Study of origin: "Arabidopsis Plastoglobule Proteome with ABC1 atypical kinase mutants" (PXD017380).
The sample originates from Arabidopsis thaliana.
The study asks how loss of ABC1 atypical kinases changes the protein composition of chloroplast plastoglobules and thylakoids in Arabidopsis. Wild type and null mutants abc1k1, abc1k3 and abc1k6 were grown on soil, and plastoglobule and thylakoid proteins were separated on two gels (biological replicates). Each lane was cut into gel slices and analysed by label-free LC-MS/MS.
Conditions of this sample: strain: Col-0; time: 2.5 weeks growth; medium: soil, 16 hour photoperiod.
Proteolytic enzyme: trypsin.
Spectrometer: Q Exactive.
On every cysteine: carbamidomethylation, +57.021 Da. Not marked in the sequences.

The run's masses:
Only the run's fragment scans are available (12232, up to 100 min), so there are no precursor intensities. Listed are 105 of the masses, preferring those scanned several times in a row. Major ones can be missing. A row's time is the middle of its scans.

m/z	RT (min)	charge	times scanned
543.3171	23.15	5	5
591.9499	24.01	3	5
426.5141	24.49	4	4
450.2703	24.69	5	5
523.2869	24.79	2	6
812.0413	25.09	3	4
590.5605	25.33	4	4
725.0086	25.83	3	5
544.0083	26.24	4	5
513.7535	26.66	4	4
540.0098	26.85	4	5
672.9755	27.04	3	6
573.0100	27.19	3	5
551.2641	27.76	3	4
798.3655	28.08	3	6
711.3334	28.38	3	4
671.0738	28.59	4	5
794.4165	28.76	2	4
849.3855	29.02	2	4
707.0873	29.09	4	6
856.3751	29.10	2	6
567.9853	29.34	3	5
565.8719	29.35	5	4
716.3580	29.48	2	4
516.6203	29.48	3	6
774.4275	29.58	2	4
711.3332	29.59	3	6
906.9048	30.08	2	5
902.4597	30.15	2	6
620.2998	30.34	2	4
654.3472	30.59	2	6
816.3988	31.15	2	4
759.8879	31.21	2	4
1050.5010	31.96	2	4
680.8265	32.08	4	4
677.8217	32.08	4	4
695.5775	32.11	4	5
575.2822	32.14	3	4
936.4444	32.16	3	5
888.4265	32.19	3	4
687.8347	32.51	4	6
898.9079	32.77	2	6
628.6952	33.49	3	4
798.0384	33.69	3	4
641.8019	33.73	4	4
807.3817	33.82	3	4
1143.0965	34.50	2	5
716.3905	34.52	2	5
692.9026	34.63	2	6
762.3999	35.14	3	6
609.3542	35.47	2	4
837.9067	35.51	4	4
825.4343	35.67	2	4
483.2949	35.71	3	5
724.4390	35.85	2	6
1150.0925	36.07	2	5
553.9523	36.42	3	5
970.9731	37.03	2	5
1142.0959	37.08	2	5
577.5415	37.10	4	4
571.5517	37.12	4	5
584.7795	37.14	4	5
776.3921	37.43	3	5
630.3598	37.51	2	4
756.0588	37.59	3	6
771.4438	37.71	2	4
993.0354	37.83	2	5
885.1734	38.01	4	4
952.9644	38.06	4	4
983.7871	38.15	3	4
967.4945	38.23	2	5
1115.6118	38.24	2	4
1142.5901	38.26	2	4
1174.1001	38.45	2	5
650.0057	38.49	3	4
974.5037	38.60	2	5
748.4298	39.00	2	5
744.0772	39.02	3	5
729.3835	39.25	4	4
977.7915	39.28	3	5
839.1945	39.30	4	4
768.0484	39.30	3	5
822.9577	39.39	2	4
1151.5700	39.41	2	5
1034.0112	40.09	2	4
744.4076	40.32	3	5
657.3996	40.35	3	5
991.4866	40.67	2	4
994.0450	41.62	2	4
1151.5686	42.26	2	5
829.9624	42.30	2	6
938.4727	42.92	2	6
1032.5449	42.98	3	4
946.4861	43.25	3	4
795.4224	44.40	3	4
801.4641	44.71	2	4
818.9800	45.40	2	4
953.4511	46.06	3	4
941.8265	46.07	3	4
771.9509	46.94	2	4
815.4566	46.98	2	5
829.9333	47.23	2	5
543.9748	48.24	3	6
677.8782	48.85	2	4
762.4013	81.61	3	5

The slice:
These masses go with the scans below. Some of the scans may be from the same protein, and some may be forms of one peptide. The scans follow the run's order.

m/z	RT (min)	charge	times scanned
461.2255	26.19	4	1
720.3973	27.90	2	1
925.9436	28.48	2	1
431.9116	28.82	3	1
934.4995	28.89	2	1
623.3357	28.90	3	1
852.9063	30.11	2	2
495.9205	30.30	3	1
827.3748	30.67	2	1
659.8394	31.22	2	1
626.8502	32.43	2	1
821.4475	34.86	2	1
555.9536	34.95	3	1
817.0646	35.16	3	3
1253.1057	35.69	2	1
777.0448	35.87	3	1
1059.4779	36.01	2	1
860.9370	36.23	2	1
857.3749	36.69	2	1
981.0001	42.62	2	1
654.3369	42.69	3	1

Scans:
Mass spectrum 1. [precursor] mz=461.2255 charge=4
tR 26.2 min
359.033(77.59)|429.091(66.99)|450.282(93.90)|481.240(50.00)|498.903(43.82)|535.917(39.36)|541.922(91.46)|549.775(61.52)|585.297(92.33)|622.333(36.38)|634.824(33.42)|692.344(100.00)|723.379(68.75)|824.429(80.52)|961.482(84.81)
What it could be:
#1 SLEEDVAHHTTGDFRK [0.99]
Ion assignments: 692.344 y12++, 450.282 y3, 585.297 y10++, 961.482 y8, 824.429 y7, 723.379 y6, 549.775 y9++, 481.240 y8++, 622.333 y5, 634.824 y11++

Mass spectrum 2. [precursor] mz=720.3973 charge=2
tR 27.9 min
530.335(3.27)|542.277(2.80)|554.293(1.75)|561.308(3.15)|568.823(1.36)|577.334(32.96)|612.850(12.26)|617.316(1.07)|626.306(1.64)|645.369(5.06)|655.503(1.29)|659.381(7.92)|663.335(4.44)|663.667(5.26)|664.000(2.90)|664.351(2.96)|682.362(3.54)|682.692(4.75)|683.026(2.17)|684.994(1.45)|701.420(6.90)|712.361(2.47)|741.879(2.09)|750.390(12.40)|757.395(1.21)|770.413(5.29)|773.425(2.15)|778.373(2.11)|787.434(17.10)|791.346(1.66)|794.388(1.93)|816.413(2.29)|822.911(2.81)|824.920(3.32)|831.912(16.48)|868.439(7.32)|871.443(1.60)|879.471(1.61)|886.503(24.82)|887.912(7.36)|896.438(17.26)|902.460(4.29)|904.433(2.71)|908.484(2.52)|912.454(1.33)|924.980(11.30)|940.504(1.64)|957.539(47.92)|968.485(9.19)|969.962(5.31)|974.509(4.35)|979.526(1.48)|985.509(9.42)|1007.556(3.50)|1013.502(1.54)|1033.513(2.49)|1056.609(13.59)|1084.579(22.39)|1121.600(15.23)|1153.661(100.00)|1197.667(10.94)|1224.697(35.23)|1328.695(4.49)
What it could be:
#1 SQAPVAVQENGLVK [0.99]
Ion assignments: 1153.661 y11, 957.539 y9, 1224.697 y12, 577.334 y11++, 886.503 y8, 787.434 y7, 1056.609 y10, 612.850 y12++, 659.381 y6, 770.413 y7-NH3, 530.335 y5, 554.293 b6, 940.504 y9-NH3, 568.823 y11-NH3++

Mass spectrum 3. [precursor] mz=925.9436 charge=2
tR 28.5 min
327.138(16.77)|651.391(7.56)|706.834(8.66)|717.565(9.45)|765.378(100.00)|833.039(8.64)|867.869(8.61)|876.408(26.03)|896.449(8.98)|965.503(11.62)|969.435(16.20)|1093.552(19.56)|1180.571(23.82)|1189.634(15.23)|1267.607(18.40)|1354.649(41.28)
What it could be:
#1 VPNDASSSGATVPSGFTEK [0.90]
Ion assignments: 765.378 y7, 1354.649 y14, 876.408 y18++, 1093.552 y11, 1267.607 y13, 969.435 b11-H2O

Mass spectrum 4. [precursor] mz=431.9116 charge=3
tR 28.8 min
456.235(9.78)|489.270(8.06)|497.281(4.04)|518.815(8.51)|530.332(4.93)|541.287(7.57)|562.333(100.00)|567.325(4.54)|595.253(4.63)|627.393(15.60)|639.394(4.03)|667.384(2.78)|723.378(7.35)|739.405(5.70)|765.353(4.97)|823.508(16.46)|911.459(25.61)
What it could be:
#1 IVAVGDLHGDLGK [0.90]
Ion assignments: 911.459 y9, 456.235 y9++, 489.270 y5, 541.287 y11++, 739.405 y7

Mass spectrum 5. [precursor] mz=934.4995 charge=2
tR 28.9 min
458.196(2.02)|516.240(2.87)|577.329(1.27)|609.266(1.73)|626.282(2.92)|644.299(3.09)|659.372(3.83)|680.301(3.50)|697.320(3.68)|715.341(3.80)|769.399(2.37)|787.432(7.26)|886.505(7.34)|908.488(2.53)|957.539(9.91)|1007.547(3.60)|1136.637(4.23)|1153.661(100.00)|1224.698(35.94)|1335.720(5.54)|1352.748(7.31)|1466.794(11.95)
Relative to scan 2, the neutral mass is about 428.20 Da heavier. The peaks in common include scan 2's y6, y7, y8, y9, y11, y11++ and y12.
What it could be:
#1 VSQNSQAPVAVQENGLVK [0.90]
Ion assignments: 1153.661 y11, 1224.698 y12, 957.539 y9, 886.505 y8, 1352.748 y13, 787.432 y7, 1335.720 y13-NH3, 1136.637 y11-NH3, 659.372 y6, 715.341 b7, 697.320 b7-H2O, 644.299 b6, 626.282 b6-H2O, 516.240 b5, 577.329 y11++

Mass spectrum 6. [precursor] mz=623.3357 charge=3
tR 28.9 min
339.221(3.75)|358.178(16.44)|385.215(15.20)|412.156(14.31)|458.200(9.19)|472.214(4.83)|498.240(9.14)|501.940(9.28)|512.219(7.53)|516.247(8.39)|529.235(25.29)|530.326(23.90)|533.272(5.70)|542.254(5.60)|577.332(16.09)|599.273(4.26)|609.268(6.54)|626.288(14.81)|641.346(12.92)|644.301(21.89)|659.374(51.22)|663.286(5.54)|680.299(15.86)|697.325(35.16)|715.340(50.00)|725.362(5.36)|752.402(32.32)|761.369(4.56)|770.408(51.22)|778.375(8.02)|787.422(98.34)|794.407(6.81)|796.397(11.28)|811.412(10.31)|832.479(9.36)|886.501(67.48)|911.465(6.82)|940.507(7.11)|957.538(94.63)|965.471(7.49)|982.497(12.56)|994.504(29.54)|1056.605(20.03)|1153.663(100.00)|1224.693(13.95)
Same neutral mass as scan 5, in a different charge state and at about the same time. Recurring here: scan 5's b7, y6, y7, y8, y9, y11, y11++ and y12.
What it could be:
#1 VSQNSQAPVAVQENGLVK [0.99]
Ion assignments: 1153.663 y11, 787.422 y7, 957.538 y9, 886.501 y8, 659.374 y6, 770.408 y7-NH3, 715.340 b7, 697.325 b7-H2O, 530.326 y5, 644.301 b6, 1056.605 y10, 577.332 y11++, 385.215 y7-H2O++, 626.288 b6-H2O, 1224.693 y12, 982.497 b10, 458.200 internal QNSQ, 498.240 b5-H2O, 516.247 b5, 965.471 b10-NH3, 940.507 y9-NH3, 911.465 b9

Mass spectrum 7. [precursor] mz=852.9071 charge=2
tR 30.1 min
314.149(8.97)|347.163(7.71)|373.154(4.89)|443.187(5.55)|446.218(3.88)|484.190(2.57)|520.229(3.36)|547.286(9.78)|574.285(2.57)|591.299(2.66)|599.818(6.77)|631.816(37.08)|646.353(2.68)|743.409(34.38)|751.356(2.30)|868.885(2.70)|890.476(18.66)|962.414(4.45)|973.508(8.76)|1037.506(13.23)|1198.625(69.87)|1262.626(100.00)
What it could be:
#1 ANQEPQM(ox)FPVTVGDR [0.99]
Ion assignments: 1262.626 y11, 1198.625 y11-CH4SO, 631.816 y11++, 743.409 y7, 890.476 y8, 1037.506 y9, 547.286 y5, 314.149 b3, 973.508 y9-CH4SO, 347.163 y3, 599.818 y11-CH4SO++, 443.187 b4, 373.154 internal PQM(ox), 962.414 b8, 646.353 y6, 574.285 y10-H2O++, 751.356 y13-H2O++

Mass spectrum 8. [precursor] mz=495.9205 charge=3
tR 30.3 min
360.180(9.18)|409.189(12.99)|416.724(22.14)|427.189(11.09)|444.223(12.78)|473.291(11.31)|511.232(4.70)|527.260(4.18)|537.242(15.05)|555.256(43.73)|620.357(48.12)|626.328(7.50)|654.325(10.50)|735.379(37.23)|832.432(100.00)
What it could be:
#1 HSTTQVPDFLNAR [0.99]
Ion assignments: 832.432 y7, 620.357 y5, 555.256 b5, 735.379 y6, 416.724 y7++, 537.242 b5-H2O, 409.189 b4-H2O, 473.291 y4, 427.189 b4, 654.325 b6, 626.328 a6, 527.260 a5

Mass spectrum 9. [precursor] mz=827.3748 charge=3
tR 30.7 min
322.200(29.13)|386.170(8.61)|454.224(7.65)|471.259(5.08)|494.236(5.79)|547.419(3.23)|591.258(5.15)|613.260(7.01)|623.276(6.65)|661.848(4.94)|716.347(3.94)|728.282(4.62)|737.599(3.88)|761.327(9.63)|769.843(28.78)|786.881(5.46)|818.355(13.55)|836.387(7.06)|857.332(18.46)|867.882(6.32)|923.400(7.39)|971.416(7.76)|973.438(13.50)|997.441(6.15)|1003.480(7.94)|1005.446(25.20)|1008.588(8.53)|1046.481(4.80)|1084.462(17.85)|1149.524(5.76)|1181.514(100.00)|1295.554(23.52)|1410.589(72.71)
What it could be:
#1 ANGGAVFQVNGNHETM(ox)NVEGDFR as its M+1 isotope [0.80]
#2 AN(deam)GGAVFQVNGNHETM(ox)NVEGDFR [0.10]
Ion assignments (top candidate): 1005.446 y17++, 1084.462 y9, 818.355 y14++, 761.327 y13++, 923.400 y16-NH3++, 836.387 y7, 623.276 y5, 867.882 y15++, 494.236 y4, 1149.524 y10-CH4SO, 1046.481 y18-NH3++

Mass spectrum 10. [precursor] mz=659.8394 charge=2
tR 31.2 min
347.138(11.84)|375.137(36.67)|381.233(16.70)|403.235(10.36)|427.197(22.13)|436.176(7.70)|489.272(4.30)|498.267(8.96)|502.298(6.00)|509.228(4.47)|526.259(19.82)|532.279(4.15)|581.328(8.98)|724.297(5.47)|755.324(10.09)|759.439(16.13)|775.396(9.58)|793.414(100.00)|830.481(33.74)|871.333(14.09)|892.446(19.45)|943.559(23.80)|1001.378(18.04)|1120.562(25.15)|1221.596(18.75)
What it could be:
#1 PTNNVPDSIFSK [0.90]
Ion assignments: 793.414 y7, 1120.562 y10, 427.197 b4, 526.259 b5, 1221.596 y11, 775.396 y7-H2O, 581.328 y5, 498.267 a5, 509.228 b5-NH3

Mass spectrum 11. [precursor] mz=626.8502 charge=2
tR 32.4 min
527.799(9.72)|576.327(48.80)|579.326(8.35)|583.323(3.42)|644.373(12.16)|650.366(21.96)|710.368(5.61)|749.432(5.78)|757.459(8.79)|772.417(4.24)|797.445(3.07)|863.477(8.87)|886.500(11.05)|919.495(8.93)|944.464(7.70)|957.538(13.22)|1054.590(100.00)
What it could be:
#1 TPPAEIGELVAR [0.99]
Ion assignments: 1054.590 y10, 576.327 y11++, 957.538 y9, 644.373 y6, 886.500 y8, 527.799 y10++, 757.459 y7

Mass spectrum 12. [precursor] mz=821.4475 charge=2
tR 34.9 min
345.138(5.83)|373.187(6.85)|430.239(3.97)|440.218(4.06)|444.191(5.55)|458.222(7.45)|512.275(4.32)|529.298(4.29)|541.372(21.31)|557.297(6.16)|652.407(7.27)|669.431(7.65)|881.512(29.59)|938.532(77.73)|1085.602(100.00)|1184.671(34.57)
What it could be:
#1 LASGEVFGPDQPIALK [0.90]
Ion assignments: 1085.602 y10, 938.532 y9, 1184.671 y11, 881.512 y8, 541.372 y5, 669.431 y6, 458.222 b5, 652.407 y6-NH3, 557.297 b6, 529.298 a6, 440.218 b5-H2O

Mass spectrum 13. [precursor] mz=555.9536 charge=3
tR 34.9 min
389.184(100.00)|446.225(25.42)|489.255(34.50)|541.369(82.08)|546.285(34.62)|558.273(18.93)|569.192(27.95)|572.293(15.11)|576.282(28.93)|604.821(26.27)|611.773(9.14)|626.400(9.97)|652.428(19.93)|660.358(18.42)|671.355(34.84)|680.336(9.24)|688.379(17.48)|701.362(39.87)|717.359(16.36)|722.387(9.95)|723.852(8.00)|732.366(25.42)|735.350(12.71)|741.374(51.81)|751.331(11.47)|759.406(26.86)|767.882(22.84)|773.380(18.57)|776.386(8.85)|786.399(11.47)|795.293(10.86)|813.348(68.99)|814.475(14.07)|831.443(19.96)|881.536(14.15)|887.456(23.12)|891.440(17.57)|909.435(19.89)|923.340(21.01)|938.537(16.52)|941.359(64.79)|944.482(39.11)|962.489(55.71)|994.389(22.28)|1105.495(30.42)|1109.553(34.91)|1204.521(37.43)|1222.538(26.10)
What it could be:
#1 LASGEVFGPDQPIALK, carrying an aluminium ion in place of three protons (+23.958 Da) at an undetermined site [0.40]
#2 something unlisted [0.60]
Ion assignments: 541.369 y5, 962.489 y9, 741.374 y14++, 944.482 y9-H2O, 1204.521 b12-H2O, 1109.553 y10, 546.285 y10-H2O++, 604.821 y11++, 1222.538 b12, 732.366 y14-H2O++, 887.456 y8-H2O, 767.882 y15-H2O++

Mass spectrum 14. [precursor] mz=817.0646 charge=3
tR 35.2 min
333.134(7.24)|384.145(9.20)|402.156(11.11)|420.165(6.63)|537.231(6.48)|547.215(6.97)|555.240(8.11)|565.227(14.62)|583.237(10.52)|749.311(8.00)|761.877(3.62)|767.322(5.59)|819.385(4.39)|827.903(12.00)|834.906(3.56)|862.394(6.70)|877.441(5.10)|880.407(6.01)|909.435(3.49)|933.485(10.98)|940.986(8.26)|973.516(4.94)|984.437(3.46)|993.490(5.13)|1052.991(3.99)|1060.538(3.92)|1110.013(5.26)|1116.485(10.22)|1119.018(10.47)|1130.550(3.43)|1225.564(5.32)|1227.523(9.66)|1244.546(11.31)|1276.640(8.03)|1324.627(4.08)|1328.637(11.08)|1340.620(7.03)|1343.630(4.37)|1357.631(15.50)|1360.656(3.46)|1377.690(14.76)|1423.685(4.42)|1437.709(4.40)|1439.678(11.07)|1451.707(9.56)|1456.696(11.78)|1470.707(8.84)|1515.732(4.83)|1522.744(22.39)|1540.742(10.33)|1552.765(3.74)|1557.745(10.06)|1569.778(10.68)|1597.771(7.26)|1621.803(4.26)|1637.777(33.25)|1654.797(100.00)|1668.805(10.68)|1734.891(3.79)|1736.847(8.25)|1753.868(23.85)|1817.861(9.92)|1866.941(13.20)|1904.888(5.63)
What it could be: not identified

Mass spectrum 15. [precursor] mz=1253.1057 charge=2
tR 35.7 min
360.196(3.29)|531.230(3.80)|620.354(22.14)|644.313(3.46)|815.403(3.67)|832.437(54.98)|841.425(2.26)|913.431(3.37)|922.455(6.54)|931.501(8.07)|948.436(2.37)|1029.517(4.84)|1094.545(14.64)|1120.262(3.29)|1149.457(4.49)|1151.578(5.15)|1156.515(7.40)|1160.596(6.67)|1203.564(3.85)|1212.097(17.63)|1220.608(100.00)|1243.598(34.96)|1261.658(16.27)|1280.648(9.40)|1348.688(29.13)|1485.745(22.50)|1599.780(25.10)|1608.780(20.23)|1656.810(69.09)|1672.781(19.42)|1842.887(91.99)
What it could be:
#1 VSNM(ox)TIWGNHSTTQVPDFLNAR as its M+1 isotope [0.99]
Ion assignments: 1220.608 precursor-CH4SO++, 1842.887 y16, 1656.810 y15, 832.437 y7, 1243.598 precursor-H2O++, 1348.688 y12, 1599.780 y14, 1485.745 y13, 620.354 y5, 1608.780 b15-CH4SO, 1672.781 b15, 1261.658 y11, 931.501 y8, 1156.515 b10, 1160.596 y10, 531.230 b5-H2O, 815.403 y7-NH3, 644.313 b6-H2O, 913.431 y16-NH3++, 360.196 y3, 841.425 b8-CH4SO

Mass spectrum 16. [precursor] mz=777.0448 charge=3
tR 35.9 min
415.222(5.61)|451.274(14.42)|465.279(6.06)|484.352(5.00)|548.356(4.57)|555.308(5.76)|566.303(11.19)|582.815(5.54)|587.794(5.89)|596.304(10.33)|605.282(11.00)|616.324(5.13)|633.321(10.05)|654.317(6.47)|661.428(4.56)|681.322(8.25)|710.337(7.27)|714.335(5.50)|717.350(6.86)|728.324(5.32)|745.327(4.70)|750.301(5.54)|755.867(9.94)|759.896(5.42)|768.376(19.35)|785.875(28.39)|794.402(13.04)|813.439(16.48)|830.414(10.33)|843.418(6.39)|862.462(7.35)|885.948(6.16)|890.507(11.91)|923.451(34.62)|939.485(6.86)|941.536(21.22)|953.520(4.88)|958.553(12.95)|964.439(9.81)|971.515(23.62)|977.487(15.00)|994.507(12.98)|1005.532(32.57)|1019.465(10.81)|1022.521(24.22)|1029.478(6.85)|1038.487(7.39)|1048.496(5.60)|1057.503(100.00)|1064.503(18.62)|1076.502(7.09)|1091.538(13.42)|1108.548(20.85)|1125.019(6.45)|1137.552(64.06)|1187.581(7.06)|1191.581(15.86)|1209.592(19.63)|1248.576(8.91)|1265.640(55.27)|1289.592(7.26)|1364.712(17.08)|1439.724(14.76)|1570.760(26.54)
What it could be:
#1 SKGDGDYELVKDVEIDDYLR [0.99]
Ion assignments: 1057.503 y18++, 1137.552 y9, 1265.640 y10, 923.451 y7, 1022.521 y8, 768.376 b14++, 1064.503 b10, 1364.712 y11, 451.274 y3, 794.402 y6, 566.303 y4, 633.321 y10++, 681.322 y5, 1289.592 b12-H2O, 654.317 b12++, 587.794 b11-H2O++, 1048.496 y18-H2O++

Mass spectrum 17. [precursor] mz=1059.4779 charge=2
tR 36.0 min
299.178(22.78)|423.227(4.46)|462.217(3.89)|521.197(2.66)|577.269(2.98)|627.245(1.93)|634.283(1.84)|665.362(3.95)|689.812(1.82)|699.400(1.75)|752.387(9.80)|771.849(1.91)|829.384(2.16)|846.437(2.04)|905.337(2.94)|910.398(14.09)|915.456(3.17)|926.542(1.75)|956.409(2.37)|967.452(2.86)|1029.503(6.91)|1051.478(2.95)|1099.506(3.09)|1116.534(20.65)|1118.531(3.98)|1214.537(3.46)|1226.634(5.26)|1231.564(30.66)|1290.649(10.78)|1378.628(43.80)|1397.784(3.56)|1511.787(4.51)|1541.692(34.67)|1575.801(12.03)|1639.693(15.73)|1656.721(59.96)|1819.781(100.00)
What it could be:
#1 NAIYDYFDSNYSNKFEK [0.99]
Ion assignments: 1819.781 y14, 1656.721 y13, 1378.628 y11, 1541.692 y12, 1231.564 y10, 1116.534 y9, 1639.693 y13-NH3, 910.398 y14++, 752.387 y6, 1029.503 y8, 423.227 y3, 665.362 y5, 1214.537 y10-NH3, 915.456 y7, 1099.506 y9-NH3, 577.269 b5, 689.812 y11++

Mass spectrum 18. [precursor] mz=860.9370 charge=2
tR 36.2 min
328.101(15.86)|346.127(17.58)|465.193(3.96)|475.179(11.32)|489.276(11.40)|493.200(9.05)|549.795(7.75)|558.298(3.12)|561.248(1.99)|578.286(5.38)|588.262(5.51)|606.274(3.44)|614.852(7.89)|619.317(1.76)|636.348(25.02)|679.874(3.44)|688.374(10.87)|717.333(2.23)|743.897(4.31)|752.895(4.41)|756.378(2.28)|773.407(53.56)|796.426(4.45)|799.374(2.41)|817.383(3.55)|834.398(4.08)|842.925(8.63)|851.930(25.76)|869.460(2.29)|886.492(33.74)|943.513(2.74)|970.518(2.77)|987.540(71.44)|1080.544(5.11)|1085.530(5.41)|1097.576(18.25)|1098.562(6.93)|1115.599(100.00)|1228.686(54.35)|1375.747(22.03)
What it could be:
#1 ESEFLQTLHFNSLR [0.99]
Ion assignments: 1115.599 y9, 987.540 y8, 1228.686 y10, 773.407 y6, 886.492 y7, 851.930 precursor-H2O++, 636.348 y5, 1375.747 y11, 1097.576 y9-H2O, 346.127 b3, 489.276 y4, 475.179 b4-H2O, 688.374 y11++, 493.200 b4, 614.852 y10++, 549.795 y9-NH3++, 1098.562 y9-NH3, 588.262 b5-H2O, 1085.530 b9, 578.286 a5, 796.426 y13++, 752.895 y12++, 743.897 y12-H2O++, 817.383 b7-H2O, 679.874 y11-NH3++, 606.274 b5, 558.298 y9++, 970.518 y8-NH3, 869.460 y7-NH3, 756.378 y6-NH3, 717.333 b12++, 619.317 y5-NH3

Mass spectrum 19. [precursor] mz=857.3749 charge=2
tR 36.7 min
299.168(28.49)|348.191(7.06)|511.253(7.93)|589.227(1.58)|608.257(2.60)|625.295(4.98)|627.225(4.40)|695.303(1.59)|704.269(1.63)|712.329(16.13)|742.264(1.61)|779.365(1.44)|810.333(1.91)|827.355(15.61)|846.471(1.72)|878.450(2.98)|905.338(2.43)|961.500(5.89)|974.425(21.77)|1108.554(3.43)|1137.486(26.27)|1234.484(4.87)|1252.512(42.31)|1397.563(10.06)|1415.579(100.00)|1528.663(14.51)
Compared with scan 17, this peptide measures about 404.21 Da lighter. Moved by the same mass: that scan's y7 to 511.253 (y4 here), y8 to 625.295 (y5 here), y9 to 712.329 (y6 here), y10 to 827.355 (y7 here), y11 to 974.425 (y8 here).
What it could be:
#1 NAIYDYFDSNYSNK [0.99]
Ion assignments: 1415.579 y11, 1252.512 y10, 1137.486 y9, 974.425 y8, 712.329 y6, 827.355 y7, 1528.663 y12, 1397.563 y11-H2O, 511.253 y4, 348.191 y3, 625.295 y5, 810.333 y7-NH3, 695.303 y6-NH3, 589.227 internal YDYF

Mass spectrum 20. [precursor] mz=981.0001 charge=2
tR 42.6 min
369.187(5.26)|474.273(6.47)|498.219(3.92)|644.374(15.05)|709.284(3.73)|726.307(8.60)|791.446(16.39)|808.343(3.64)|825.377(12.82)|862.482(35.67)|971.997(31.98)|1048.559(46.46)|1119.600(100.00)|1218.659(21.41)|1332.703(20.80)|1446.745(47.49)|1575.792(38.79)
What it could be:
#1 QSGLENNVAWAFGLGLER [0.99]
Ion assignments: 1119.600 y10, 1446.745 y13, 1048.559 y9, 1575.792 y14, 862.482 y8, 971.997 precursor-H2O++, 1218.659 y11, 1332.703 y12, 791.446 y7, 644.374 y6, 825.377 b8-NH3, 726.307 b7-NH3, 474.273 y4, 498.219 b5-NH3

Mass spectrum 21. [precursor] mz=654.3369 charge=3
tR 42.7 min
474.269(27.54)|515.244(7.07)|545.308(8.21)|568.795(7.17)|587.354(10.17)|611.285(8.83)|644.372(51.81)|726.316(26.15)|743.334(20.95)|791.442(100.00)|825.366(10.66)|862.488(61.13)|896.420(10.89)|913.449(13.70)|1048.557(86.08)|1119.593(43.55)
The same neutral mass as scan 20, in a different charge state and at about the same time. Shared peaks include that scan's y4, y6, y7, y8, y9 and y10.
What it could be:
#1 QSGLENNVAWAFGLGLER [0.99]
Ion assignments: 791.442 y7, 1048.557 y9, 862.488 y8, 644.372 y6, 1119.593 y10, 474.269 y4, 726.316 b7-NH3, 743.334 b7, 913.449 b9, 896.420 b9-NH3, 825.366 b8-NH3, 587.354 y5, 611.285 b6-H2O, 515.244 b5

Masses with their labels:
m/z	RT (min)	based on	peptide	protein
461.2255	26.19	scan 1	SLEEDVAHHTTGDFRK	ANN1
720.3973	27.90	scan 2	SQAPVAVQENGLVK	At5g58330
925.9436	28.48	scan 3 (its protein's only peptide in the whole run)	VPNDASSSGATVPSGFTEK	DDI1 (rests on one peptide)
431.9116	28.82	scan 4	IVAVGDLHGDLGK	SLP1
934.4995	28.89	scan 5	VSQNSQAPVAVQENGLVK	At5g58330
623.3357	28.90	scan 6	VSQNSQAPVAVQENGLVK	At5g58330
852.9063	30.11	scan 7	ANQEPQM(ox)FPVTVGDR	SAP domain-containing protein (A0A178V0X9)
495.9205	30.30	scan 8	HSTTQVPDFLNAR	At5g58330
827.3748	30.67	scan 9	ANGGAVFQVNGNHETM(ox)NVEGDFR as its M+1 isotope (uncertain)	SLP1
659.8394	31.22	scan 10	PTNNVPDSIFSK	At3g58140
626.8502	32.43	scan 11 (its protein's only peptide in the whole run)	TPPAEIGELVAR	Uncharacterized protein (A0A654EH73) (rests on one peptide)
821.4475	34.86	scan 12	LASGEVFGPDQPIALK	At5g58330
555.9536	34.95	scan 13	LASGEVFGPDQPIALK + an aluminium ion in place of three protons (+23.958 Da) (site open) (only a guess)	At5g58330, if the peptide is right
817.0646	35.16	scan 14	not assigned	-
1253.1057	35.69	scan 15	VSNM(ox)TIWGNHSTTQVPDFLNAR as its M+1 isotope	At5g58330
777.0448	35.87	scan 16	SKGDGDYELVKDVEIDDYLR	At5g58330
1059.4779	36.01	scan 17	NAIYDYFDSNYSNKFEK	At3g58140
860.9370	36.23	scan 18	ESEFLQTLHFNSLR	APS1
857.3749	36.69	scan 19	NAIYDYFDSNYSNK	At3g58140
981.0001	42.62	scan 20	QSGLENNVAWAFGLGLER	At3g58140
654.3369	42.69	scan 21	QSGLENNVAWAFGLGLER	At3g58140

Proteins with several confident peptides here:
- Scans 2, 5, 6, 8, 12, 15 and 16: 6 peptides of Malate dehydrogenase [NADP], chloroplastic (At5g58330, Q8H1E2). These scans cover residues 55-72, 119-134, 273-294 and 383-402 of its 443 residues. Scan 13 may belong here too.
- Scans 4 and 9: 2 peptides of Shewanella-like protein phosphatase 1 (SLP1, Q8L774). These scans cover residues 59-71 and 126-148 of its 389 residues.
- Scans 10, 17, 19, 20 and 21: 4 peptides of Phenylalanine--tRNA ligase, chloroplastic/mitochondrial (At3g58140, Q94K73). These scans cover residues 73-84, 102-118 and 283-300 of its 429 residues.